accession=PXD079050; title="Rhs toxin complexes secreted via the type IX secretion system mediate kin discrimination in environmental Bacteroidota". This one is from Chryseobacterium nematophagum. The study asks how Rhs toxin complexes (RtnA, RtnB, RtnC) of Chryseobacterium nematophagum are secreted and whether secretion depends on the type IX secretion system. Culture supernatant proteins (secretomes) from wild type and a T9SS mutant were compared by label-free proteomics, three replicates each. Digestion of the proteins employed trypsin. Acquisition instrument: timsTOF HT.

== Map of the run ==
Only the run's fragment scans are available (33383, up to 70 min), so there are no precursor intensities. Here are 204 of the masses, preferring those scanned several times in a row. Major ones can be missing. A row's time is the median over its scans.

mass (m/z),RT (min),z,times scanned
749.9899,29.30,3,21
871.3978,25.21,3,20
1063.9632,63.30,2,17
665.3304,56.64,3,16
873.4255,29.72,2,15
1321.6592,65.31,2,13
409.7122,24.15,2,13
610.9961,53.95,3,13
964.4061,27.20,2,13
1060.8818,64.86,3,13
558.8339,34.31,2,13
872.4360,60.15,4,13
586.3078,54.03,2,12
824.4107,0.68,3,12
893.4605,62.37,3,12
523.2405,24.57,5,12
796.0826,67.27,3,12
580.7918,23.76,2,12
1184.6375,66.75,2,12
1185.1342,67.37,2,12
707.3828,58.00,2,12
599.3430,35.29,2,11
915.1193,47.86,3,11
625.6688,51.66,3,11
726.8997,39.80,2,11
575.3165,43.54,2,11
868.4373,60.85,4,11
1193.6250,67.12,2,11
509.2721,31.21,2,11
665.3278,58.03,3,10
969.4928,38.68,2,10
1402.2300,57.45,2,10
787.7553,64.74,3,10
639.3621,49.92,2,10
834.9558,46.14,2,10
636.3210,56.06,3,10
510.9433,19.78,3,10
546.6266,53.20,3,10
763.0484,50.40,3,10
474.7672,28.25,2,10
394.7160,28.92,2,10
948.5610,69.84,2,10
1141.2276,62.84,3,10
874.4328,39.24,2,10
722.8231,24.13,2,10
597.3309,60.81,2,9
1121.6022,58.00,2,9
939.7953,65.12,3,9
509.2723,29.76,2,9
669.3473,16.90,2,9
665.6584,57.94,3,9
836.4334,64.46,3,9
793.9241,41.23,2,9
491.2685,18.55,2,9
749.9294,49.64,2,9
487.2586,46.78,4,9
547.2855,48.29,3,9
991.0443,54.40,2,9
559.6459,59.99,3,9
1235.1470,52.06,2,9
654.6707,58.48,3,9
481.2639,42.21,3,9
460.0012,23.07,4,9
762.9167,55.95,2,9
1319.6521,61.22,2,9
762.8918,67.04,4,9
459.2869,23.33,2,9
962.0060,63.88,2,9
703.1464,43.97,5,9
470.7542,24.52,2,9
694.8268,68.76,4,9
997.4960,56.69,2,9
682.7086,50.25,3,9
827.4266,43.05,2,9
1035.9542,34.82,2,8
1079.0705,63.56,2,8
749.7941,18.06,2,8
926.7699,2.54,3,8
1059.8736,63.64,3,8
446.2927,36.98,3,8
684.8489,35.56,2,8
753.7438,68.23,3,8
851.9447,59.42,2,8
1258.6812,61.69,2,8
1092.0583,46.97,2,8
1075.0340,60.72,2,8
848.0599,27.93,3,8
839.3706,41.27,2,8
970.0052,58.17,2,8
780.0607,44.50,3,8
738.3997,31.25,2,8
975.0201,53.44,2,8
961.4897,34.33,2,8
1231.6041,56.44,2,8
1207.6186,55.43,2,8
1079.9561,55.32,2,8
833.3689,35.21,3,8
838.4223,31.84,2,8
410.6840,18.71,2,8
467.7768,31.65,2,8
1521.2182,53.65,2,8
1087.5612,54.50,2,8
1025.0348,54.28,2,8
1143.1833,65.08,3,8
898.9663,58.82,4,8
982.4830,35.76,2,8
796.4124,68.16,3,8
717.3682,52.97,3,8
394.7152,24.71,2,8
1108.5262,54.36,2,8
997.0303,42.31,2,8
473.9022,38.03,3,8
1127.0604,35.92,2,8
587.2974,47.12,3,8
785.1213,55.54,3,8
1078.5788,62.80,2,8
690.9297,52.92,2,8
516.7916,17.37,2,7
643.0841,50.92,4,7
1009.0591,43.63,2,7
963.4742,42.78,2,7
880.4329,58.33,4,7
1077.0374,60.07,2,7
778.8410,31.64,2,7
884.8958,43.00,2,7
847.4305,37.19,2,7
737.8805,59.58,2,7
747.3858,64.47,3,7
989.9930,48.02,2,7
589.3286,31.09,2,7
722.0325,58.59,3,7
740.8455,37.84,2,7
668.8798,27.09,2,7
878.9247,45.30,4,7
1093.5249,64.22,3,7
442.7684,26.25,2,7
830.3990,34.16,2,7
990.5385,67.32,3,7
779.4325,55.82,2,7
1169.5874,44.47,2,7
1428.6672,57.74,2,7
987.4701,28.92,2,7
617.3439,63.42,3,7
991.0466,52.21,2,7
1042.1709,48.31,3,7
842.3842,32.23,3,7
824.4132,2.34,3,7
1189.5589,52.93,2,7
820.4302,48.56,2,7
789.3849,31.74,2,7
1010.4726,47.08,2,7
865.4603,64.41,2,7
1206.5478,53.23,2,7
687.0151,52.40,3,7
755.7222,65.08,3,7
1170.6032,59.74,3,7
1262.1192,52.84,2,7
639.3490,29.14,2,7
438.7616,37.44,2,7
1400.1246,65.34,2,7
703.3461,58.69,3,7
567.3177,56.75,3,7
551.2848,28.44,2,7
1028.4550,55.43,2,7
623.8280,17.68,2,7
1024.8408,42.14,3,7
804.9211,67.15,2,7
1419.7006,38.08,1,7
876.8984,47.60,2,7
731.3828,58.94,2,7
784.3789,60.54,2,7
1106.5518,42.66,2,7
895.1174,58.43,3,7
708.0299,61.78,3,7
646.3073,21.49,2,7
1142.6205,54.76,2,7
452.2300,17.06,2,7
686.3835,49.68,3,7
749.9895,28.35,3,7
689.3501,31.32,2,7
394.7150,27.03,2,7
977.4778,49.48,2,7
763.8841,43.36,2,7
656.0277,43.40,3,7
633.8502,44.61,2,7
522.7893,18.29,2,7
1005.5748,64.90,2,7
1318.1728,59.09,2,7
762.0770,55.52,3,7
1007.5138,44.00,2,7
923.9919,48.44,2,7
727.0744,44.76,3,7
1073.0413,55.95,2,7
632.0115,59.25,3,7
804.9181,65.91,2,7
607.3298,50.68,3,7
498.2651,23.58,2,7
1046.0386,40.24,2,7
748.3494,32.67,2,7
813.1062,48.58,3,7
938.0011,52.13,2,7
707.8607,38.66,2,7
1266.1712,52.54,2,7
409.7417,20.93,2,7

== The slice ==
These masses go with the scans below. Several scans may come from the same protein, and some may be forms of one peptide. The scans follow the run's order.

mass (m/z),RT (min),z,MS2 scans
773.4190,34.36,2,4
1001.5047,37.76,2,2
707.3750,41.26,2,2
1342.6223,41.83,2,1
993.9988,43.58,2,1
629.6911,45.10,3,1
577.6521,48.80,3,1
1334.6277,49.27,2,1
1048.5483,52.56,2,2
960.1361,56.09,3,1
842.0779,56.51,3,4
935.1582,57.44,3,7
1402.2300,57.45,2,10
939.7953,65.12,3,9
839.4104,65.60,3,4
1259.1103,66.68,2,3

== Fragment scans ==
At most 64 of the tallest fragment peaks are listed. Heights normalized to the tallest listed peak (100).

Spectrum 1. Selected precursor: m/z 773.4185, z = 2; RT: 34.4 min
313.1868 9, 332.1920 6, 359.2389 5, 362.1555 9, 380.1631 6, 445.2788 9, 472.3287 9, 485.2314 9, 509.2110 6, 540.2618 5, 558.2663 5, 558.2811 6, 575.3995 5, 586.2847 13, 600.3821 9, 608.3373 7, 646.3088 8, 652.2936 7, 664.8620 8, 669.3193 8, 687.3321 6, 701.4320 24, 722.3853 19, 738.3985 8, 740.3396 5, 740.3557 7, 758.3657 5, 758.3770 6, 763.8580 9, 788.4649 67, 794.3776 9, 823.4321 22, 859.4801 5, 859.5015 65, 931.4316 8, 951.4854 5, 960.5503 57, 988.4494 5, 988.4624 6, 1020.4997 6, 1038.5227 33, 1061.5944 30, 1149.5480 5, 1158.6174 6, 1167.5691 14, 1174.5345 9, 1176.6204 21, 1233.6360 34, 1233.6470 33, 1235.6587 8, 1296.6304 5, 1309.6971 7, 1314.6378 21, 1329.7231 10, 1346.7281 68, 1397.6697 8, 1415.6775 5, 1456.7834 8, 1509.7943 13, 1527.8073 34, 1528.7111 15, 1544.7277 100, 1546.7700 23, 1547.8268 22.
Peptide: AQLGDTTASTQLALR
Match probability: 0.99
From: RagB/SusD family nutrient uptake outer membrane protein (D1632_13010, A0A3M7L919)
Matched peaks:
313.1868 9 b3, 332.1920 6 unassigned, 359.2389 5 y3, 362.1555 9 unassigned, 380.1631 6 unassigned, 445.2788 9 unassigned, 472.3287 9 y4, 485.2314 9 b5, 509.2110 6 unassigned, 540.2618 5 unassigned, 558.2663 5 unassigned, 558.2811 6 unassigned, 575.3995 5 unassigned, 586.2847 13 b6, 600.3821 9 y5, 608.3373 7 unassigned, 646.3088 8 unassigned, 652.2936 7 unassigned, 664.8620 8 y13-H2O^2, 669.3193 8 b7-H2O, 687.3321 6 b7, 701.4320 24 y6, 722.3853 19 unassigned, 738.3985 8 unassigned, 740.3396 5 unassigned, 740.3557 7 b8-H2O, 758.3657 5 b8, 758.3770 6 unassigned, 763.8580 9 unassigned, 788.4649 67 y7, 794.3776 9 unassigned, 823.4321 22 unassigned, 859.4801 5 unassigned, 859.5015 65 y8, 931.4316 8 unassigned, 951.4854 5 unassigned, 960.5503 57 y9, 988.4494 5 unassigned, 988.4624 6 unassigned, 1020.4997 6 unassigned, 1038.5227 33 unassigned, 1061.5944 30 y10, 1149.5480 5 unassigned, 1158.6174 6 y11-H2O, 1167.5691 14 unassigned, 1174.5345 9 unassigned, 1176.6204 21 y11, 1233.6360 34 unassigned, 1233.6470 33 y12, 1235.6587 8 unassigned, 1296.6304 5 unassigned, 1309.6971 7 unassigned, 1314.6378 21 unassigned, 1329.7231 10 unassigned, 1346.7281 68 y13, 1397.6697 8 unassigned, 1415.6775 5 unassigned, 1456.7834 8 y14-H2O, 1509.7943 13 unassigned, 1527.8073 34 unassigned, 1528.7111 15 unassigned, 1544.7277 100 unassigned, 1546.7700 23 unassigned, 1547.8268 22 unassigned.
Looks chimeric with: MTFESQTNYLNAK, charge 2, m/z 773.87; its peaks: y3 at 332.1920; b3 at 380.1631; y4 at 445.2788; b4 at 509.2110; y5 at 608.3373; y6 at 722.3853; y7 at 823.4321; y8 at 951.4854; y9 at 1038.5227; y10 at 1167.5691; y11 at 1314.6378; y12 at 1415.6775

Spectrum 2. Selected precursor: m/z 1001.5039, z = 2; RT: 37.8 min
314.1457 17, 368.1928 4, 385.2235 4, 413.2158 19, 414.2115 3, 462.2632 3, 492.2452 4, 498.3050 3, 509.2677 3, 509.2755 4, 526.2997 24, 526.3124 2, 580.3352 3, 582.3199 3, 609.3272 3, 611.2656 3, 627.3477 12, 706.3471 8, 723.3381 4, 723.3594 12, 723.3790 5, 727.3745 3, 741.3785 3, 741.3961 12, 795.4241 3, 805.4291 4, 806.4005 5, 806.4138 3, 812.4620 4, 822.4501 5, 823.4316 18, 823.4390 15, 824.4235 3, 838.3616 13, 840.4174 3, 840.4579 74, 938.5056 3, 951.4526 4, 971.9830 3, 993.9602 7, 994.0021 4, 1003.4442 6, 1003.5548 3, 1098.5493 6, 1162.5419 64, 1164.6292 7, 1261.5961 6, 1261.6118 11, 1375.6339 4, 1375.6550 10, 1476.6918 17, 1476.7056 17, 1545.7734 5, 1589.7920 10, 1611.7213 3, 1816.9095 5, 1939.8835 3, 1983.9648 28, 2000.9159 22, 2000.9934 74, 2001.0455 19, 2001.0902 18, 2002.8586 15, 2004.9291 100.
Peptide: ANQVITNVPNIDM(ox)NSDLK
Match probability: 0.99
From: RagB/SusD family nutrient uptake outer membrane protein (D1632_13010, A0A3M7L919)
Matched peaks:
314.1457 17 b3, 368.1928 4 unassigned, 385.2235 4 a4, 413.2158 19 b4, 414.2115 3 unassigned, 462.2632 3 y4, 492.2452 4 unassigned, 498.3050 3 a5, 509.2677 3 unassigned, 509.2755 4 b5-NH3, 526.2997 24 b5, 526.3124 2 unassigned, 580.3352 3 unassigned, 582.3199 3 unassigned, 609.3272 3 unassigned, 611.2656 3 unassigned, 627.3477 12 b6, 706.3471 8 unassigned, 723.3381 4 y6, 723.3594 12 unassigned, 723.3790 5 b7-H2O, 727.3745 3 unassigned, 741.3785 3 unassigned, 741.3961 12 b7, 795.4241 3 unassigned, 805.4291 4 unassigned, 806.4005 5 unassigned, 806.4138 3 unassigned, 812.4620 4 a8, 822.4501 5 b8-H2O, 823.4316 18 b8-NH3, 823.4390 15 unassigned, 824.4235 3 unassigned, 838.3616 13 y7, 840.4174 3 unassigned, 840.4579 74 b8, 938.5056 3 unassigned, 951.4526 4 y8, 971.9830 3 unassigned, 993.9602 7 unassigned, 994.0021 4 unassigned, 1003.4442 6 unassigned, 1003.5548 3 unassigned, 1098.5493 6 y10-CH4SO, 1162.5419 64 y10, 1164.6292 7 b11, 1261.5961 6 unassigned, 1261.6118 11 y11, 1375.6339 4 unassigned, 1375.6550 10 y12, 1476.6918 17 unassigned, 1476.7056 17 y13, 1545.7734 5 unassigned, 1589.7920 10 y14, 1611.7213 3 unassigned, 1816.9095 5 y16, 1939.8835 3 unassigned, 1983.9648 28 unassigned, 2000.9159 22 unassigned, 2000.9934 74 unassigned, 2001.0455 19 unassigned, 2001.0902 18 unassigned, 2002.8586 15 unassigned, 2004.9291 100 unassigned.

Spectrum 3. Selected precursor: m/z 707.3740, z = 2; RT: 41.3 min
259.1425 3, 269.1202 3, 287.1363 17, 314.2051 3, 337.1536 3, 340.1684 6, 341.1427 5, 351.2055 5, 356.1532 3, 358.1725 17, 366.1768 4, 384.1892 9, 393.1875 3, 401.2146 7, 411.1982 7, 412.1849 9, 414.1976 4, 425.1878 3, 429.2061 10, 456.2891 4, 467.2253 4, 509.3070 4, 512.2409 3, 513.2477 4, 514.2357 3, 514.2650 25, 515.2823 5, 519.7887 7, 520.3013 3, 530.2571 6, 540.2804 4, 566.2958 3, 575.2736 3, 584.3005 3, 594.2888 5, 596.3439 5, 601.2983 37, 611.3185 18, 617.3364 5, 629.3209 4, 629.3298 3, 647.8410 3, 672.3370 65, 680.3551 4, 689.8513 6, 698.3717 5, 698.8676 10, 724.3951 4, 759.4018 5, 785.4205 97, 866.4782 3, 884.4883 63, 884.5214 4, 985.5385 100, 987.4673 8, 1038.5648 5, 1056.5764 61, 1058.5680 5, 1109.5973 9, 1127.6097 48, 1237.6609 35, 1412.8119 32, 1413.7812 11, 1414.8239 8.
Peptide: TGQAATVLASYGFK
Match probability: 0.99
From: RagB/SusD family nutrient uptake outer membrane protein (D1632_13010, A0A3M7L919)
Matched peaks:
259.1425 3 a3, 269.1202 3 b3-H2O, 287.1363 17 b3, 314.2051 3 int TVL, 337.1536 3 unassigned, 340.1684 6 unassigned, 341.1427 5 b4-NH3, 351.2055 5 y3, 356.1532 3 unassigned, 358.1725 17 b4, 366.1768 4 unassigned, 384.1892 9 unassigned, 393.1875 3 unassigned, 401.2146 7 a5, 411.1982 7 b5-H2O, 412.1849 9 b5-NH3, 414.1976 4 unassigned, 425.1878 3 unassigned, 429.2061 10 b5, 456.2891 4 unassigned, 467.2253 4 unassigned, 509.3070 4 unassigned, 512.2409 3 b6-H2O, 513.2477 4 unassigned, 514.2357 3 unassigned, 514.2650 25 y4, 515.2823 5 unassigned, 519.7887 7 y10-H2O^2, 520.3013 3 unassigned, 530.2571 6 b6, 540.2804 4 unassigned, 566.2958 3 unassigned, 575.2736 3 unassigned, 584.3005 3 unassigned, 594.2888 5 unassigned, 596.3439 5 unassigned, 601.2983 37 y5, 611.3185 18 b7-H2O, 617.3364 5 unassigned, 629.3209 4 b7, 629.3298 3 unassigned, 647.8410 3 y13-H2O^2, 672.3370 65 y6, 680.3551 4 unassigned, 689.8513 6 unassigned, 698.3717 5 parent-H2O^2, 698.8676 10 parent-NH3^2, 724.3951 4 b8-H2O, 759.4018 5 unassigned, 785.4205 97 y7, 866.4782 3 y8-H2O, 884.4883 63 y8, 884.5214 4 unassigned, 985.5385 100 y9, 987.4673 8 unassigned, 1038.5648 5 y10-H2O, 1056.5764 61 y10, 1058.5680 5 unassigned, 1109.5973 9 y11-H2O, 1127.6097 48 y11, 1237.6609 35 y12-H2O, 1412.8119 32 unassigned, 1413.7812 11 unassigned, 1414.8239 8 unassigned.

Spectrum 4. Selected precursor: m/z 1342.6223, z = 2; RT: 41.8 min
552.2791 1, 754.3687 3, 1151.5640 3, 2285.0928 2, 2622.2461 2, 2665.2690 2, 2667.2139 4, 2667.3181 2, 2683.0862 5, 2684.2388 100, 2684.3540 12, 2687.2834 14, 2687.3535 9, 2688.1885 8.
Peptide: NGETTLEGDLIAM(ox)GDPNSVTTYNQK
Match probability: 0.60
From: RagB/SusD family nutrient uptake outer membrane protein (D1632_13010, A0A3M7L919), if the peptide is right
Matched peaks:
552.2791 1 y4, 754.3687 3 y6, 1151.5640 3 y10, 2285.0928 2 unassigned, 2622.2461 2 unassigned, 2665.2690 2 unassigned, 2667.2139 4 unassigned, 2667.3181 2 unassigned, 2683.0862 5 unassigned, 2684.2388 100 parent, 2684.3540 12 unassigned, 2687.2834 14 unassigned, 2687.3535 9 unassigned, 2688.1885 8 unassigned.

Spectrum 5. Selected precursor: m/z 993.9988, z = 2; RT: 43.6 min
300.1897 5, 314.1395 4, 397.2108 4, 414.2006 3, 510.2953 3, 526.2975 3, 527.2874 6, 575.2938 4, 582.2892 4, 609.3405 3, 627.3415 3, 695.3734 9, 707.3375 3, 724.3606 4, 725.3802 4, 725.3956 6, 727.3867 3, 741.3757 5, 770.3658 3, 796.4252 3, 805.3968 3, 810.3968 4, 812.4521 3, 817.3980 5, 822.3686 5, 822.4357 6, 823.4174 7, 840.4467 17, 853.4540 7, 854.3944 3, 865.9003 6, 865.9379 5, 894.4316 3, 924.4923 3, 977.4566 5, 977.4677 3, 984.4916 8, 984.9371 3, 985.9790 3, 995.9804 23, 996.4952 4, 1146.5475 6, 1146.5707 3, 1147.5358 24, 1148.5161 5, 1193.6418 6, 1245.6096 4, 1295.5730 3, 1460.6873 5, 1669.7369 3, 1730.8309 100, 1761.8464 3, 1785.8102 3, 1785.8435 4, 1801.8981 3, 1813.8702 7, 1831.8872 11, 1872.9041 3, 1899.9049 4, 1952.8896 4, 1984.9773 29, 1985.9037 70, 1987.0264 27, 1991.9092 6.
Peptide: ANQVITNVPNIDMNSDLK selected as M+1
Match probability: 0.80
Not ruled out: ANQVITNVPN(deam)IDMNSDLK - 0.10
The 1 Da shift has two readings: isotope or deamidation.
From: RagB/SusD family nutrient uptake outer membrane protein (D1632_13010, A0A3M7L919)
Matched peaks, assuming the first:
300.1897 5 unassigned, 314.1395 4 unassigned, 397.2108 4 unassigned, 414.2006 3 unassigned, 510.2953 3 unassigned, 526.2975 3 b5, 527.2874 6 unassigned, 575.2938 4 unassigned, 582.2892 4 unassigned, 609.3405 3 b6-H2O, 627.3415 3 b6, 695.3734 9 unassigned, 707.3375 3 y6, 724.3606 4 b7-NH3, 725.3802 4 unassigned, 725.3956 6 unassigned, 727.3867 3 unassigned, 741.3757 5 b7, 770.3658 3 unassigned, 796.4252 3 unassigned, 805.3968 3 unassigned, 810.3968 4 unassigned, 812.4521 3 unassigned, 817.3980 5 unassigned, 822.3686 5 y7, 822.4357 6 b8-H2O, 823.4174 7 b8-NH3, 840.4467 17 b8, 853.4540 7 unassigned, 854.3944 3 unassigned, 865.9003 6 unassigned, 865.9379 5 unassigned, 894.4316 3 unassigned, 924.4923 3 unassigned, 977.4566 5 unassigned, 977.4677 3 unassigned, 984.4916 8 parent-H2O^2, 984.9371 3 unassigned, 985.9790 3 unassigned, 995.9804 23 unassigned, 996.4952 4 unassigned, 1146.5475 6 y10, 1146.5707 3 unassigned, 1147.5358 24 unassigned, 1148.5161 5 unassigned, 1193.6418 6 unassigned, 1245.6096 4 y11, 1295.5730 3 unassigned, 1460.6873 5 y13, 1669.7369 3 unassigned, 1730.8309 100 unassigned, 1761.8464 3 unassigned, 1785.8102 3 unassigned, 1785.8435 4 unassigned, 1801.8981 3 unassigned, 1813.8702 7 unassigned, 1831.8872 11 unassigned, 1872.9041 3 unassigned, 1899.9049 4 unassigned, 1952.8896 4 unassigned, 1984.9773 29 unassigned, 1985.9037 70 unassigned, 1987.0264 27 unassigned, 1991.9092 6 unassigned.

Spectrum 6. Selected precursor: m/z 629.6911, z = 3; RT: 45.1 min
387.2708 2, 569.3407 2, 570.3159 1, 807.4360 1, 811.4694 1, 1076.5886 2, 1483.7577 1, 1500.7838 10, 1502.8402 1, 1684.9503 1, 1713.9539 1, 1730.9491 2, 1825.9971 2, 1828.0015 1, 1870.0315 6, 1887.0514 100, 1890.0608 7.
Peptide: RVELALEGDRFVDLVR
Match probability: 0.90
From: RagB/SusD family nutrient uptake outer membrane protein (D1632_13010, A0A3M7L919)
Matched peaks:
387.2708 2 y3, 569.3407 2 b5, 570.3159 1 b10^2, 807.4360 1 b14^2, 811.4694 1 b7, 1076.5886 2 y9, 1483.7577 1 b13-NH3, 1500.7838 10 b13, 1502.8402 1 y13, 1684.9503 1 unassigned, 1713.9539 1 unassigned, 1730.9491 2 y15, 1825.9971 2 unassigned, 1828.0015 1 unassigned, 1870.0315 6 unassigned, 1887.0514 100 parent, 1890.0608 7 unassigned.

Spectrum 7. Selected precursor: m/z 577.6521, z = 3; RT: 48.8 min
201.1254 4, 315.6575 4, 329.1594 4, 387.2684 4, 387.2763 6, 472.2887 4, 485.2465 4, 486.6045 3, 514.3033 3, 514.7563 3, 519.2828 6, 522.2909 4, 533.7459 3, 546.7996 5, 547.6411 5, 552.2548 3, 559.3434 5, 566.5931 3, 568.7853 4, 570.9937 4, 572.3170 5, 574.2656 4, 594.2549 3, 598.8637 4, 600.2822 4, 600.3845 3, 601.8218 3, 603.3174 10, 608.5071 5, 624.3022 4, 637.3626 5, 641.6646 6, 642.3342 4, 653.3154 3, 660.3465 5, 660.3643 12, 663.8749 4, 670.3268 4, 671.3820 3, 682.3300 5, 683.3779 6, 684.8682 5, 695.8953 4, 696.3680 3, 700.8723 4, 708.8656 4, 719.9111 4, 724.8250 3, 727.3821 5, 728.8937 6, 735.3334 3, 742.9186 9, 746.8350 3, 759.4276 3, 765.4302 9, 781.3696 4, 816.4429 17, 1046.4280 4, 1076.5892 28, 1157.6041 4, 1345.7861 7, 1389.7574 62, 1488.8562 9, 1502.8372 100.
Relative to scan 6, this peptide measures about 156.12 Da lighter. Recurring here: scan 6's y3, y9 and y13.
Peptide: VELALEGDRFVDLVR
Match probability: 0.75
From: RagB/SusD family nutrient uptake outer membrane protein (D1632_13010, A0A3M7L919), if the peptide is right
Matched peaks:
201.1254 4 a2, 315.6575 4 unassigned, 329.1594 4 int GDR, 387.2684 4 y3, 387.2763 6 unassigned, 472.2887 4 unassigned, 485.2465 4 unassigned, 486.6045 3 unassigned, 514.3033 3 unassigned, 514.7563 3 unassigned, 519.2828 6 unassigned, 522.2909 4 unassigned, 533.7459 3 unassigned, 546.7996 5 unassigned, 547.6411 5 unassigned, 552.2548 3 unassigned, 559.3434 5 unassigned, 566.5931 3 unassigned, 568.7853 4 unassigned, 570.9937 4 unassigned, 572.3170 5 unassigned, 574.2656 4 unassigned, 594.2549 3 unassigned, 598.8637 4 unassigned, 600.2822 4 unassigned, 600.3845 3 unassigned, 601.8218 3 unassigned, 603.3174 10 y10^2, 608.5071 5 unassigned, 624.3022 4 unassigned, 637.3626 5 b6-H2O, 641.6646 6 unassigned, 642.3342 4 unassigned, 653.3154 3 unassigned, 660.3465 5 unassigned, 660.3643 12 unassigned, 663.8749 4 unassigned, 670.3268 4 unassigned, 671.3820 3 unassigned, 682.3300 5 unassigned, 683.3779 6 unassigned, 684.8682 5 unassigned, 695.8953 4 unassigned, 696.3680 3 unassigned, 700.8723 4 unassigned, 708.8656 4 unassigned, 719.9111 4 unassigned, 724.8250 3 unassigned, 727.3821 5 unassigned, 728.8937 6 unassigned, 735.3334 3 unassigned, 742.9186 9 y13-H2O^2, 746.8350 3 unassigned, 759.4276 3 unassigned, 765.4302 9 unassigned, 781.3696 4 unassigned, 816.4429 17 y14^2, 1046.4280 4 unassigned, 1076.5892 28 y9, 1157.6041 4 unassigned, 1345.7861 7 unassigned, 1389.7574 62 y12, 1488.8562 9 unassigned, 1502.8372 100 y13.

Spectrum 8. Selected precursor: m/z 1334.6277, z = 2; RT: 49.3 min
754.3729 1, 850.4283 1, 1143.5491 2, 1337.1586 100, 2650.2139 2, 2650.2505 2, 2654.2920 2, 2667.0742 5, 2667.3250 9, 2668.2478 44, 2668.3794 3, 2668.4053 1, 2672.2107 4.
Peptide: NGETTLEGDLIAMGDPNSVTTYNQK
Match probability: 0.60
From: RagB/SusD family nutrient uptake outer membrane protein (D1632_13010, A0A3M7L919), if the peptide is right
Matched peaks:
754.3729 1 y6, 850.4283 1 unassigned, 1143.5491 2 b11, 1337.1586 100 unassigned, 2650.2139 2 unassigned, 2650.2505 2 unassigned, 2654.2920 2 unassigned, 2667.0742 5 unassigned, 2667.3250 9 unassigned, 2668.2478 44 parent, 2668.3794 3 unassigned, 2668.4053 1 unassigned, 2672.2107 4 unassigned.

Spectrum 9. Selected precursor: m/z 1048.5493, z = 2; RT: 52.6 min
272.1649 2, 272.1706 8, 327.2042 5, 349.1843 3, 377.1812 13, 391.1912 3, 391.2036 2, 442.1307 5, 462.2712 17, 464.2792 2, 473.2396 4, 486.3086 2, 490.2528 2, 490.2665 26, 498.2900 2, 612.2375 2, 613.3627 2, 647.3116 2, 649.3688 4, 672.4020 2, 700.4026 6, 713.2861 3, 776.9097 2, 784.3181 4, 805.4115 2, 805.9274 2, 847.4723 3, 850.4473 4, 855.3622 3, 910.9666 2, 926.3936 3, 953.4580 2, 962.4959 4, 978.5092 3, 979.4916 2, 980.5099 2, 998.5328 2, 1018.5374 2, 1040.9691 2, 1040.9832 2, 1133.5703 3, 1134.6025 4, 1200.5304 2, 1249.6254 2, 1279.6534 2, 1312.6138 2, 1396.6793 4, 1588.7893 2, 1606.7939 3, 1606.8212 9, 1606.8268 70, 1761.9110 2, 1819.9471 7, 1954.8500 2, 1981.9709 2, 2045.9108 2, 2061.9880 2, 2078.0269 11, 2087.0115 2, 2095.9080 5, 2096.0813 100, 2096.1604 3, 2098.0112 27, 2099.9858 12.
Peptide: IYGGVPIFDGVQSNYTIPR
Match probability: 0.99
From: RagB/SusD family nutrient uptake outer membrane protein (D1632_13010, A0A3M7L919)
Matched peaks:
272.1649 2 unassigned, 272.1706 8 y2, 327.2042 5 unassigned, 349.1843 3 unassigned, 377.1812 13 int YGGV, 391.1912 3 unassigned, 391.2036 2 b4, 442.1307 5 unassigned, 462.2712 17 a5, 464.2792 2 unassigned, 473.2396 4 int PIFD, 486.3086 2 y4, 490.2528 2 unassigned, 490.2665 26 b5, 498.2900 2 unassigned, 612.2375 2 unassigned, 613.3627 2 unassigned, 647.3116 2 unassigned, 649.3688 4 y5, 672.4020 2 unassigned, 700.4026 6 b7, 713.2861 3 unassigned, 776.9097 2 unassigned, 784.3181 4 unassigned, 805.4115 2 unassigned, 805.9274 2 unassigned, 847.4723 3 b8, 850.4473 4 y7, 855.3622 3 unassigned, 910.9666 2 unassigned, 926.3936 3 unassigned, 953.4580 2 unassigned, 962.4959 4 b9, 978.5092 3 y8, 979.4916 2 unassigned, 980.5099 2 unassigned, 998.5328 2 unassigned, 1018.5374 2 unassigned, 1040.9691 2 unassigned, 1040.9832 2 unassigned, 1133.5703 3 unassigned, 1134.6025 4 y10, 1200.5304 2 unassigned, 1249.6254 2 y11, 1279.6534 2 unassigned, 1312.6138 2 unassigned, 1396.6793 4 y12, 1588.7893 2 y14-H2O, 1606.7939 3 unassigned, 1606.8212 9 y14, 1606.8268 70 unassigned, 1761.9110 2 unassigned, 1819.9471 7 y17, 1954.8500 2 unassigned, 1981.9709 2 unassigned, 2045.9108 2 unassigned, 2061.9880 2 unassigned, 2078.0269 11 unassigned, 2087.0115 2 unassigned, 2095.9080 5 unassigned, 2096.0813 100 parent, 2096.1604 3 unassigned, 2098.0112 27 unassigned, 2099.9858 12 unassigned.

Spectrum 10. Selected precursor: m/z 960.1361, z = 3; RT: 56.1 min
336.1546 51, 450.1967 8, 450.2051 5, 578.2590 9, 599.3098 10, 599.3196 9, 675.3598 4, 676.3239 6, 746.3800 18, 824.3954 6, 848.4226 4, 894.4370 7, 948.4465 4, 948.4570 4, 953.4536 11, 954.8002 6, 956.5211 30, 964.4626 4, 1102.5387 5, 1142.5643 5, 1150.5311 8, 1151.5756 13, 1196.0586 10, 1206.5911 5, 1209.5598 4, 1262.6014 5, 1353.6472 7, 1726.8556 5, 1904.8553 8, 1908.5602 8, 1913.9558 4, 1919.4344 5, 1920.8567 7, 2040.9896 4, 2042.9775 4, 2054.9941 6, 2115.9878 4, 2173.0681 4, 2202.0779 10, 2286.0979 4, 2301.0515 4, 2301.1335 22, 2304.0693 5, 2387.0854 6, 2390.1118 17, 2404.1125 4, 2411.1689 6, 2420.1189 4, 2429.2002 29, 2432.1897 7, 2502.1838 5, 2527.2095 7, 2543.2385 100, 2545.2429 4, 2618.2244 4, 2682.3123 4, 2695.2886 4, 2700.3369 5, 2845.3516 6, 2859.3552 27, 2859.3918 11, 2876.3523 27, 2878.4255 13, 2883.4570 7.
Peptide: AGKNEVFPIPLDAMNQSNGAFVQNPGY
Match probability: 0.90
From: RagB/SusD family nutrient uptake outer membrane protein (D1632_13010, A0A3M7L919)
Matched peaks:
336.1546 51 y3, 450.1967 8 y4, 450.2051 5 unassigned, 578.2590 9 y5, 599.3098 10 unassigned, 599.3196 9 b6, 675.3598 4 unassigned, 676.3239 6 unassigned, 746.3800 18 b7, 824.3954 6 y7, 848.4226 4 unassigned, 894.4370 7 unassigned, 948.4465 4 unassigned, 948.4570 4 unassigned, 953.4536 11 unassigned, 954.8002 6 unassigned, 956.5211 30 b9, 964.4626 4 unassigned, 1102.5387 5 unassigned, 1142.5643 5 b22-NH3^2, 1150.5311 8 unassigned, 1151.5756 13 unassigned, 1196.0586 10 unassigned, 1206.5911 5 b23-NH3^2, 1209.5598 4 unassigned, 1262.6014 5 unassigned, 1353.6472 7 unassigned, 1726.8556 5 unassigned, 1904.8553 8 y18-H2O, 1908.5602 8 unassigned, 1913.9558 4 unassigned, 1919.4344 5 unassigned, 1920.8567 7 unassigned, 2040.9896 4 unassigned, 2042.9775 4 unassigned, 2054.9941 6 b20, 2115.9878 4 y20-NH3, 2173.0681 4 unassigned, 2202.0779 10 b21, 2286.0979 4 unassigned, 2301.0515 4 unassigned, 2301.1335 22 b22, 2304.0693 5 unassigned, 2387.0854 6 unassigned, 2390.1118 17 unassigned, 2404.1125 4 unassigned, 2411.1689 6 b23-H2O, 2420.1189 4 unassigned, 2429.2002 29 b23, 2432.1897 7 unassigned, 2502.1838 5 unassigned, 2527.2095 7 unassigned, 2543.2385 100 b24, 2545.2429 4 unassigned, 2618.2244 4 unassigned, 2682.3123 4 unassigned, 2695.2886 4 unassigned, 2700.3369 5 unassigned, 2845.3516 6 unassigned, 2859.3552 27 unassigned, 2859.3918 11 unassigned, 2876.3523 27 unassigned, 2878.4255 13 unassigned, 2883.4570 7 unassigned.

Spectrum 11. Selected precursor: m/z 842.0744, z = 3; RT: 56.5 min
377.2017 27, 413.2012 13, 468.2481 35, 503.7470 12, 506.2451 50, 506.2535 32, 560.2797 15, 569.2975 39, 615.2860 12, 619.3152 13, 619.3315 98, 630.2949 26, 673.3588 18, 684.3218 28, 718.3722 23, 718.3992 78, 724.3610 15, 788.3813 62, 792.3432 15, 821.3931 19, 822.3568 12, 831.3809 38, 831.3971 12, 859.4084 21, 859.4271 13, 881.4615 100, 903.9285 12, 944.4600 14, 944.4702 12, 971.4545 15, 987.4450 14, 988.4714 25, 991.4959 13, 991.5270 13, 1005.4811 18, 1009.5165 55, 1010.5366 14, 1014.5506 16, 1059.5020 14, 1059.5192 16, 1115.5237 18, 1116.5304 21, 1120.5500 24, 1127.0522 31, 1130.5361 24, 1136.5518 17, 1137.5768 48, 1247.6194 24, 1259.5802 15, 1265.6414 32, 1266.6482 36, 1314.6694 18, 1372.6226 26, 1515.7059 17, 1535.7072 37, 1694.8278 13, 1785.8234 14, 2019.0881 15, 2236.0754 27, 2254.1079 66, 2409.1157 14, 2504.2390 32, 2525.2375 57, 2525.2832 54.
Peptide: unknown

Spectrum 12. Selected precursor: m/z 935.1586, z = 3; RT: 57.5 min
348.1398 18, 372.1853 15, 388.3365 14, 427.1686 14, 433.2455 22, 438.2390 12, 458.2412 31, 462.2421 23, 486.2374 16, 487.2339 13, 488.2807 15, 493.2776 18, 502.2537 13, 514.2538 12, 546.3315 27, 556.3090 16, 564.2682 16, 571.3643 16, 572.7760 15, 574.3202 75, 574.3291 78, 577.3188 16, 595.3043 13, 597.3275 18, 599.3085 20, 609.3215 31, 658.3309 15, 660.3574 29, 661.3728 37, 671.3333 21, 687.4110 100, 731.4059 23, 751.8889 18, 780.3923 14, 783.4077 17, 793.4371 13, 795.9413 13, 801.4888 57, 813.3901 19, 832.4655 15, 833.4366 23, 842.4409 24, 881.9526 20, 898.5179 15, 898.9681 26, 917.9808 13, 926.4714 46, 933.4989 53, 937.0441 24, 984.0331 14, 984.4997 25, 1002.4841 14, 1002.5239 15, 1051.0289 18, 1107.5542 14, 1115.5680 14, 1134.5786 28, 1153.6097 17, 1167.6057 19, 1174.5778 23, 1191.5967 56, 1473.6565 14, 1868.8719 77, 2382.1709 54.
Peptide: FAEILLINAEAANELGNSTTAATNLNK
Match probability: 0.90
From: RagB/SusD family nutrient uptake outer membrane protein (D1632_13010, A0A3M7L919)
Matched peaks:
348.1398 18 unassigned, 372.1853 15 int LGNS, 388.3365 14 unassigned, 427.1686 14 unassigned, 433.2455 22 unassigned, 438.2390 12 unassigned, 458.2412 31 y9-H2O^2, 462.2421 23 unassigned, 486.2374 16 unassigned, 487.2339 13 unassigned, 488.2807 15 y4, 493.2776 18 unassigned, 502.2537 13 y10-NH3^2, 514.2538 12 unassigned, 546.3315 27 a5, 556.3090 16 b5-H2O, 564.2682 16 unassigned, 571.3643 16 unassigned, 572.7760 15 unassigned, 574.3202 75 b5, 574.3291 78 unassigned, 577.3188 16 unassigned, 595.3043 13 unassigned, 597.3275 18 unassigned, 599.3085 20 unassigned, 609.3215 31 unassigned, 658.3309 15 unassigned, 660.3574 29 y6, 661.3728 37 unassigned, 671.3333 21 unassigned, 687.4110 100 b6, 731.4059 23 y7, 751.8889 18 unassigned, 780.3923 14 unassigned, 783.4077 17 unassigned, 793.4371 13 unassigned, 795.9413 13 unassigned, 801.4888 57 unassigned, 813.3901 19 unassigned, 832.4655 15 y8, 833.4366 23 unassigned, 842.4409 24 unassigned, 881.9526 20 unassigned, 898.5179 15 unassigned, 898.9681 26 unassigned, 917.9808 13 unassigned, 926.4714 46 unassigned, 933.4989 53 y9, 937.0441 24 unassigned, 984.0331 14 unassigned, 984.4997 25 unassigned, 1002.4841 14 y20^2, 1002.5239 15 y10-H2O, 1051.0289 18 unassigned, 1107.5542 14 unassigned, 1115.5680 14 y22^2, 1134.5786 28 y11, 1153.6097 17 unassigned, 1167.6057 19 unassigned, 1174.5778 23 y12-NH3, 1191.5967 56 y12, 1473.6565 14 unassigned, 1868.8719 77 unassigned, 2382.1709 54 unassigned.

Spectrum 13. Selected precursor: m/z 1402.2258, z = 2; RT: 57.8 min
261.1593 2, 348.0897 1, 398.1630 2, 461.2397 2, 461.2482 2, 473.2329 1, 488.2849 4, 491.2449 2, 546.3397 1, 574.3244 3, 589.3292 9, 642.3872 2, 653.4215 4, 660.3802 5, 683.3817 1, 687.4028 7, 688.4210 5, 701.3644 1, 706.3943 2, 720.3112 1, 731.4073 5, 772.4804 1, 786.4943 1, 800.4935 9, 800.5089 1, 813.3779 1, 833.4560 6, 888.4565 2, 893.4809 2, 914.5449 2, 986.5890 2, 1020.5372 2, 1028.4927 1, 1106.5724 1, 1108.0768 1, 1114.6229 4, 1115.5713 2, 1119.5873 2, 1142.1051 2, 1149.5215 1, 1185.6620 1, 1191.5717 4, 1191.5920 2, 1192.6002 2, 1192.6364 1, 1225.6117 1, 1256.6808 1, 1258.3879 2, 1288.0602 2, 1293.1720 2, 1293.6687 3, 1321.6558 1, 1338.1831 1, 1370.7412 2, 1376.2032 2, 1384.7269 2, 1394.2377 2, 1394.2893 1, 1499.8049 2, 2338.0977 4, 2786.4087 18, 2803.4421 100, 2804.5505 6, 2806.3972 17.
The same neutral mass as scan 12, in a different charge state and at about the same time. Shared peaks include scan 12's b5, b6, y4, y7, y12 and y22^2.
Peptide: FAEILLINAEAANELGNSTTAATNLNK
Match probability: 0.99
From: RagB/SusD family nutrient uptake outer membrane protein (D1632_13010, A0A3M7L919)
Matched peaks:
261.1593 2 y2, 348.0897 1 unassigned, 398.1630 2 unassigned, 461.2397 2 b4, 461.2482 2 unassigned, 473.2329 1 unassigned, 488.2849 4 y4, 491.2449 2 unassigned, 546.3397 1 unassigned, 574.3244 3 b5, 589.3292 9 y5, 642.3872 2 unassigned, 653.4215 4 unassigned, 660.3802 5 y6, 683.3817 1 unassigned, 687.4028 7 b6, 688.4210 5 unassigned, 701.3644 1 unassigned, 706.3943 2 unassigned, 720.3112 1 unassigned, 731.4073 5 y7, 772.4804 1 unassigned, 786.4943 1 unassigned, 800.4935 9 b7, 800.5089 1 unassigned, 813.3779 1 unassigned, 833.4560 6 unassigned, 888.4565 2 unassigned, 893.4809 2 unassigned, 914.5449 2 b8, 986.5890 2 unassigned, 1020.5372 2 y10, 1028.4927 1 unassigned, 1106.5724 1 y22-H2O^2, 1108.0768 1 unassigned, 1114.6229 4 b10, 1115.5713 2 y22^2, 1119.5873 2 unassigned, 1142.1051 2 unassigned, 1149.5215 1 unassigned, 1185.6620 1 b11, 1191.5717 4 unassigned, 1191.5920 2 y12, 1192.6002 2 unassigned, 1192.6364 1 unassigned, 1225.6117 1 unassigned, 1256.6808 1 b12, 1258.3879 2 unassigned, 1288.0602 2 unassigned, 1293.1720 2 y25^2, 1293.6687 3 y25^2 M+1, 1321.6558 1 unassigned, 1338.1831 1 unassigned, 1370.7412 2 b13, 1376.2032 2 unassigned, 1384.7269 2 unassigned, 1394.2377 2 unassigned, 1394.2893 1 unassigned, 1499.8049 2 unassigned, 2338.0977 4 unassigned, 2786.4087 18 unassigned, 2803.4421 100 parent, 2804.5505 6 unassigned, 2806.3972 17 unassigned.

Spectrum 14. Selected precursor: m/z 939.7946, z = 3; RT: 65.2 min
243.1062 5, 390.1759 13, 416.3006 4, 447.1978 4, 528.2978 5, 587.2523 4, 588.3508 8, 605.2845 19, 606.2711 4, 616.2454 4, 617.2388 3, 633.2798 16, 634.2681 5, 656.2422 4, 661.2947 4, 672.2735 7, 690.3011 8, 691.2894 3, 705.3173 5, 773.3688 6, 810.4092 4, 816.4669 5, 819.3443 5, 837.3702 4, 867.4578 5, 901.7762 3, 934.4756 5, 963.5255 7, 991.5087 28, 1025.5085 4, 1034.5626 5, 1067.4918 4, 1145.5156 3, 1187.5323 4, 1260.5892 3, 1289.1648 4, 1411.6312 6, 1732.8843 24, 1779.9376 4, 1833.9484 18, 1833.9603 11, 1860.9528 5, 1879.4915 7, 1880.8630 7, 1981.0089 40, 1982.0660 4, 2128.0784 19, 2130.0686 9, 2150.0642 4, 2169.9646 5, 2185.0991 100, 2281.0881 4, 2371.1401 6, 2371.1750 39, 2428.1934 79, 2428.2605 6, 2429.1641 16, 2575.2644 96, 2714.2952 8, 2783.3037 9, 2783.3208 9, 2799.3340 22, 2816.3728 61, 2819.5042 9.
Peptide: NQFGWGFFTPSSALENAFEVGDIRK
Match probability: 0.99
From: RagB/SusD family nutrient uptake outer membrane protein (D1632_13010, A0A3M7L919)
Matched peaks:
243.1062 5 b2, 390.1759 13 b3, 416.3006 4 y3, 447.1978 4 b4, 528.2978 5 unassigned, 587.2523 4 unassigned, 588.3508 8 y5, 605.2845 19 a5, 606.2711 4 unassigned, 616.2454 4 b5-NH3, 617.2388 3 unassigned, 633.2798 16 b5, 634.2681 5 unassigned, 656.2422 4 unassigned, 661.2947 4 unassigned, 672.2735 7 unassigned, 690.3011 8 b6, 691.2894 3 unassigned, 705.3173 5 unassigned, 773.3688 6 unassigned, 810.4092 4 unassigned, 816.4669 5 y7, 819.3443 5 b7-H2O, 837.3702 4 b7, 867.4578 5 unassigned, 901.7762 3 y24^3, 934.4756 5 unassigned, 963.5255 7 y8, 991.5087 28 unassigned, 1025.5085 4 unassigned, 1034.5626 5 y9, 1067.4918 4 b9-H2O, 1145.5156 3 unassigned, 1187.5323 4 unassigned, 1260.5892 3 unassigned, 1289.1648 4 unassigned, 1411.6312 6 unassigned, 1732.8843 24 y16, 1779.9376 4 unassigned, 1833.9484 18 y17, 1833.9603 11 unassigned, 1860.9528 5 unassigned, 1879.4915 7 unassigned, 1880.8630 7 unassigned, 1981.0089 40 y18, 1982.0660 4 unassigned, 2128.0784 19 y19, 2130.0686 9 unassigned, 2150.0642 4 unassigned, 2169.9646 5 unassigned, 2185.0991 100 y20, 2281.0881 4 unassigned, 2371.1401 6 unassigned, 2371.1750 39 y21, 2428.1934 79 y22, 2428.2605 6 unassigned, 2429.1641 16 unassigned, 2575.2644 96 y23, 2714.2952 8 unassigned, 2783.3037 9 unassigned, 2783.3208 9 unassigned, 2799.3340 22 unassigned, 2816.3728 61 unassigned, 2819.5042 9 unassigned.

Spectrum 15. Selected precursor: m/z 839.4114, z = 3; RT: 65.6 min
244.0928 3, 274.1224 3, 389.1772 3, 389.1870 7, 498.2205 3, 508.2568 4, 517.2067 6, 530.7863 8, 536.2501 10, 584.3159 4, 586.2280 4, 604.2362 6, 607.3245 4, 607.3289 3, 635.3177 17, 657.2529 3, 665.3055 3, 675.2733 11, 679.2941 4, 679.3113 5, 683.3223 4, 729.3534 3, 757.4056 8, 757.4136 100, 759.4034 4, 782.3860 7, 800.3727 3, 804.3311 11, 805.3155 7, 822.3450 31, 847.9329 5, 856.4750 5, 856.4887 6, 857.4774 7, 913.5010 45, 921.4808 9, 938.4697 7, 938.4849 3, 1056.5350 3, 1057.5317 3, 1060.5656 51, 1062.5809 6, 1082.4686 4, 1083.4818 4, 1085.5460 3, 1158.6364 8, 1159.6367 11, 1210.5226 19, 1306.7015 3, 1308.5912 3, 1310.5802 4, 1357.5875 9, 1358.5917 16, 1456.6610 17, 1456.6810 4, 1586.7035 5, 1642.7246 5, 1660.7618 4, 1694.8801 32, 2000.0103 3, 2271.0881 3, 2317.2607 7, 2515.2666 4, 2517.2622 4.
Peptide: SWENSAFPYQFVFGVPADDVIK
Match probability: 0.99
From: RagB/SusD family nutrient uptake outer membrane protein (D1632_13010, A0A3M7L919)
Matched peaks:
244.0928 3 int EN, 274.1224 3 b2, 389.1772 3 unassigned, 389.1870 7 unassigned, 498.2205 3 int PADDV, 508.2568 4 unassigned, 517.2067 6 b4, 530.7863 8 y10^2, 536.2501 10 int FPYQ, 584.3159 4 unassigned, 586.2280 4 b5-H2O, 604.2362 6 b5, 607.3245 4 unassigned, 607.3289 3 unassigned, 635.3177 17 int PYQFV, 657.2529 3 b6-H2O, 665.3055 3 unassigned, 675.2733 11 b6, 679.2941 4 unassigned, 679.3113 5 unassigned, 683.3223 4 unassigned, 729.3534 3 unassigned, 757.4056 8 y7, 757.4136 100 unassigned, 759.4034 4 unassigned, 782.3860 7 int PYQFVF, 800.3727 3 unassigned, 804.3311 11 b7-H2O, 805.3155 7 b7-NH3, 822.3450 31 b7, 847.9329 5 y15^2, 856.4750 5 y8, 856.4887 6 unassigned, 857.4774 7 unassigned, 913.5010 45 y9, 921.4808 9 y16^2, 938.4697 7 unassigned, 938.4849 3 unassigned, 1056.5350 3 unassigned, 1057.5317 3 y19^2, 1060.5656 51 y10, 1062.5809 6 unassigned, 1082.4686 4 b9, 1083.4818 4 unassigned, 1085.5460 3 unassigned, 1158.6364 8 unassigned, 1159.6367 11 y11, 1210.5226 19 b10, 1306.7015 3 y12, 1308.5912 3 unassigned, 1310.5802 4 unassigned, 1357.5875 9 b11, 1358.5917 16 unassigned, 1456.6610 17 b12, 1456.6810 4 unassigned, 1586.7035 5 b13-NH3, 1642.7246 5 b14-H2O, 1660.7618 4 b14, 1694.8801 32 y15, 2000.0103 3 y18, 2271.0881 3 unassigned, 2317.2607 7 unassigned, 2515.2666 4 unassigned, 2517.2622 4 unassigned.

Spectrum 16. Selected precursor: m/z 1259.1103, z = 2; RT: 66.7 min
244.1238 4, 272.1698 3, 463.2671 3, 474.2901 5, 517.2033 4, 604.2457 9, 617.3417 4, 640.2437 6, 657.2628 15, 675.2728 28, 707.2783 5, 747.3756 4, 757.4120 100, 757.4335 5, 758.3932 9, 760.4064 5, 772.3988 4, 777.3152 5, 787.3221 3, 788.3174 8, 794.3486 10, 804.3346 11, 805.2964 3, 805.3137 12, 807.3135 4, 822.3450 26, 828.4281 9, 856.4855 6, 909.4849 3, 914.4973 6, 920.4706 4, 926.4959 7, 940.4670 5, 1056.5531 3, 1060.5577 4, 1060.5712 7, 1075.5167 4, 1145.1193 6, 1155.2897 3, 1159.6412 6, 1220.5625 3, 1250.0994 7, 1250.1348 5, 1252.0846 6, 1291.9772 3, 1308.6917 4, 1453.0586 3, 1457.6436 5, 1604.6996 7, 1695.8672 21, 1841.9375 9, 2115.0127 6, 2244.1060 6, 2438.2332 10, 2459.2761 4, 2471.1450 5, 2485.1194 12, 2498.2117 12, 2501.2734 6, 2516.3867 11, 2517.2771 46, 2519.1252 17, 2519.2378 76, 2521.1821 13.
Compared with scan 15, the neutral mass is about 0.99 Da heavier. Recurring here: scan 15's b4, b5, b6, b7, y7, y8, y10 and y11. Moved by the same mass: scan 15's b12 to 1457.6436, y15 to 1695.8672.
Peptide: SWENSAFPYQ(deam)FVFGVPADDVIK
Match probability: 0.95
From: RagB/SusD family nutrient uptake outer membrane protein (D1632_13010, A0A3M7L919)
Matched peaks:
244.1238 4 unassigned, 272.1698 3 unassigned, 463.2671 3 unassigned, 474.2901 5 y4, 517.2033 4 b4, 604.2457 9 b5, 617.3417 4 unassigned, 640.2437 6 unassigned, 657.2628 15 b6-H2O, 675.2728 28 b6, 707.2783 5 unassigned, 747.3756 4 unassigned, 757.4120 100 y7, 757.4335 5 unassigned, 758.3932 9 unassigned, 760.4064 5 unassigned, 772.3988 4 unassigned, 777.3152 5 unassigned, 787.3221 3 unassigned, 788.3174 8 unassigned, 794.3486 10 a7, 804.3346 11 b7-H2O, 805.2964 3 unassigned, 805.3137 12 b7-NH3, 807.3135 4 unassigned, 822.3450 26 b7, 828.4281 9 unassigned, 856.4855 6 y8, 909.4849 3 unassigned, 914.4973 6 unassigned, 920.4706 4 unassigned, 926.4959 7 unassigned, 940.4670 5 unassigned, 1056.5531 3 unassigned, 1060.5577 4 unassigned, 1060.5712 7 y10, 1075.5167 4 unassigned, 1145.1193 6 unassigned, 1155.2897 3 unassigned, 1159.6412 6 y11, 1220.5625 3 unassigned, 1250.0994 7 parent-H2O^2, 1250.1348 5 unassigned, 1252.0846 6 unassigned, 1291.9772 3 unassigned, 1308.6917 4 unassigned, 1453.0586 3 unassigned, 1457.6436 5 b12, 1604.6996 7 b13, 1695.8672 21 y15, 1841.9375 9 unassigned, 2115.0127 6 y19, 2244.1060 6 y20, 2438.2332 10 unassigned, 2459.2761 4 unassigned, 2471.1450 5 unassigned, 2485.1194 12 unassigned, 2498.2117 12 unassigned, 2501.2734 6 unassigned, 2516.3867 11 unassigned, 2517.2771 46 unassigned, 2519.1252 17 unassigned, 2519.2378 76 unassigned, 2521.1821 13 unassigned.

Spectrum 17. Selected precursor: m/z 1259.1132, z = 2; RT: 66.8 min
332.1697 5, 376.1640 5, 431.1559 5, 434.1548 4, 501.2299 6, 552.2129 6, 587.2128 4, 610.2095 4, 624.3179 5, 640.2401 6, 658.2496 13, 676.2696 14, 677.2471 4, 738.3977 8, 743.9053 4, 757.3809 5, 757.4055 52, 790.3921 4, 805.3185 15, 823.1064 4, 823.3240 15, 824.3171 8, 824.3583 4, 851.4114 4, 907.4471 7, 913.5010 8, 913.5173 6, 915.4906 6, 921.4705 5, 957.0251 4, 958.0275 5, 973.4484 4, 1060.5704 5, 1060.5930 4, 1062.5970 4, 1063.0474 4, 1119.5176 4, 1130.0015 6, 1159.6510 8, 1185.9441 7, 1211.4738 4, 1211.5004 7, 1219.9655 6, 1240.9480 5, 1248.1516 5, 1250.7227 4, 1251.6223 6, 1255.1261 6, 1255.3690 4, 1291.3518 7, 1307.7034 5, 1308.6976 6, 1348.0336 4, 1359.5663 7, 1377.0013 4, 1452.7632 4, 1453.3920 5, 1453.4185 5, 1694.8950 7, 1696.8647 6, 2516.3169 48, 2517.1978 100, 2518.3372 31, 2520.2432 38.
The same precursor as scan 16 and at about the same time. A modification may sit on another residue here, which would move the fragments between the two sites. Shared peaks include scan 16's y7, y10 and y11.
Peptide: SWEN(deam)SAFPYQFVFGVPADDVIK
Match probability: 0.80
From: RagB/SusD family nutrient uptake outer membrane protein (D1632_13010, A0A3M7L919), if the peptide is right
Matched peaks:
332.1697 5 unassigned, 376.1640 5 unassigned, 431.1559 5 int WEN(deam), 434.1548 4 unassigned, 501.2299 6 unassigned, 552.2129 6 unassigned, 587.2128 4 b5-H2O, 610.2095 4 unassigned, 624.3179 5 unassigned, 640.2401 6 unassigned, 658.2496 13 b6-H2O, 676.2696 14 b6, 677.2471 4 unassigned, 738.3977 8 unassigned, 743.9053 4 unassigned, 757.3809 5 unassigned, 757.4055 52 y7, 790.3921 4 unassigned, 805.3185 15 b7-H2O, 823.1064 4 unassigned, 823.3240 15 b7, 824.3171 8 unassigned, 824.3583 4 unassigned, 851.4114 4 unassigned, 907.4471 7 unassigned, 913.5010 8 y9, 913.5173 6 unassigned, 915.4906 6 unassigned, 921.4705 5 y16^2, 957.0251 4 unassigned, 958.0275 5 unassigned, 973.4484 4 unassigned, 1060.5704 5 y10, 1060.5930 4 unassigned, 1062.5970 4 unassigned, 1063.0474 4 unassigned, 1119.5176 4 unassigned, 1130.0015 6 unassigned, 1159.6510 8 y11, 1185.9441 7 unassigned, 1211.4738 4 unassigned, 1211.5004 7 b10, 1219.9655 6 unassigned, 1240.9480 5 unassigned, 1248.1516 5 unassigned, 1250.7227 4 unassigned, 1251.6223 6 unassigned, 1255.1261 6 unassigned, 1255.3690 4 unassigned, 1291.3518 7 unassigned, 1307.7034 5 unassigned, 1308.6976 6 unassigned, 1348.0336 4 unassigned, 1359.5663 7 unassigned, 1377.0013 4 unassigned, 1452.7632 4 unassigned, 1453.3920 5 unassigned, 1453.4185 5 unassigned, 1694.8950 7 y15, 1696.8647 6 unassigned, 2516.3169 48 unassigned, 2517.1978 100 parent, 2518.3372 31 unassigned, 2520.2432 38 unassigned.

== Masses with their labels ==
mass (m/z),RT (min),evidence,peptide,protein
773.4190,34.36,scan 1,AQLGDTTASTQLALR,RagB/SusD family nutrient uptake outer membrane protein (A0A3M7L919)
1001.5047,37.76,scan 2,ANQVITNVPNIDM(ox)NSDLK,RagB/SusD family nutrient uptake outer membrane protein (A0A3M7L919)
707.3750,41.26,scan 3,TGQAATVLASYGFK,RagB/SusD family nutrient uptake outer membrane protein (A0A3M7L919)
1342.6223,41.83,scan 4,NGETTLEGDLIAM(ox)GDPNSVTTYNQK (uncertain),"RagB/SusD family nutrient uptake outer membrane protein (A0A3M7L919), if the peptide is right"
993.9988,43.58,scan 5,ANQVITNVPNIDMNSDLK selected as M+1 (uncertain),RagB/SusD family nutrient uptake outer membrane protein (A0A3M7L919)
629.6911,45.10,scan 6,RVELALEGDRFVDLVR,RagB/SusD family nutrient uptake outer membrane protein (A0A3M7L919)
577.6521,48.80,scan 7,VELALEGDRFVDLVR (uncertain),"RagB/SusD family nutrient uptake outer membrane protein (A0A3M7L919), if the peptide is right"
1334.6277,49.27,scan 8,NGETTLEGDLIAMGDPNSVTTYNQK (uncertain),"RagB/SusD family nutrient uptake outer membrane protein (A0A3M7L919), if the peptide is right"
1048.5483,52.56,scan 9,IYGGVPIFDGVQSNYTIPR,RagB/SusD family nutrient uptake outer membrane protein (A0A3M7L919)
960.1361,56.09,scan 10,AGKNEVFPIPLDAMNQSNGAFVQNPGY,RagB/SusD family nutrient uptake outer membrane protein (A0A3M7L919)
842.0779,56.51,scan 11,no label,-
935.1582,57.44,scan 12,FAEILLINAEAANELGNSTTAATNLNK,RagB/SusD family nutrient uptake outer membrane protein (A0A3M7L919)
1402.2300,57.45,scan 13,FAEILLINAEAANELGNSTTAATNLNK,RagB/SusD family nutrient uptake outer membrane protein (A0A3M7L919)
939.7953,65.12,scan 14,NQFGWGFFTPSSALENAFEVGDIRK,RagB/SusD family nutrient uptake outer membrane protein (A0A3M7L919)
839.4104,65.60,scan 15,SWENSAFPYQFVFGVPADDVIK,RagB/SusD family nutrient uptake outer membrane protein (A0A3M7L919)
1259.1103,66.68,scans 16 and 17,SWENSAFPYQ(deam)FVFGVPADDVIK,RagB/SusD family nutrient uptake outer membrane protein (A0A3M7L919)

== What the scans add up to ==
- Scans 1, 2, 3, 5, 6, 9, 10, 12, 13, 14, 15 and 16: 9 peptides of RagB/SusD family nutrient uptake outer membrane protein (D1632_13010, A0A3M7L919). These scans cover residues 54-75, 114-131, 152-170, 282-306, 362-388, 393-407 and 415-471 of its 471 residues. Scans 4, 7, 8 and 17 may belong here too.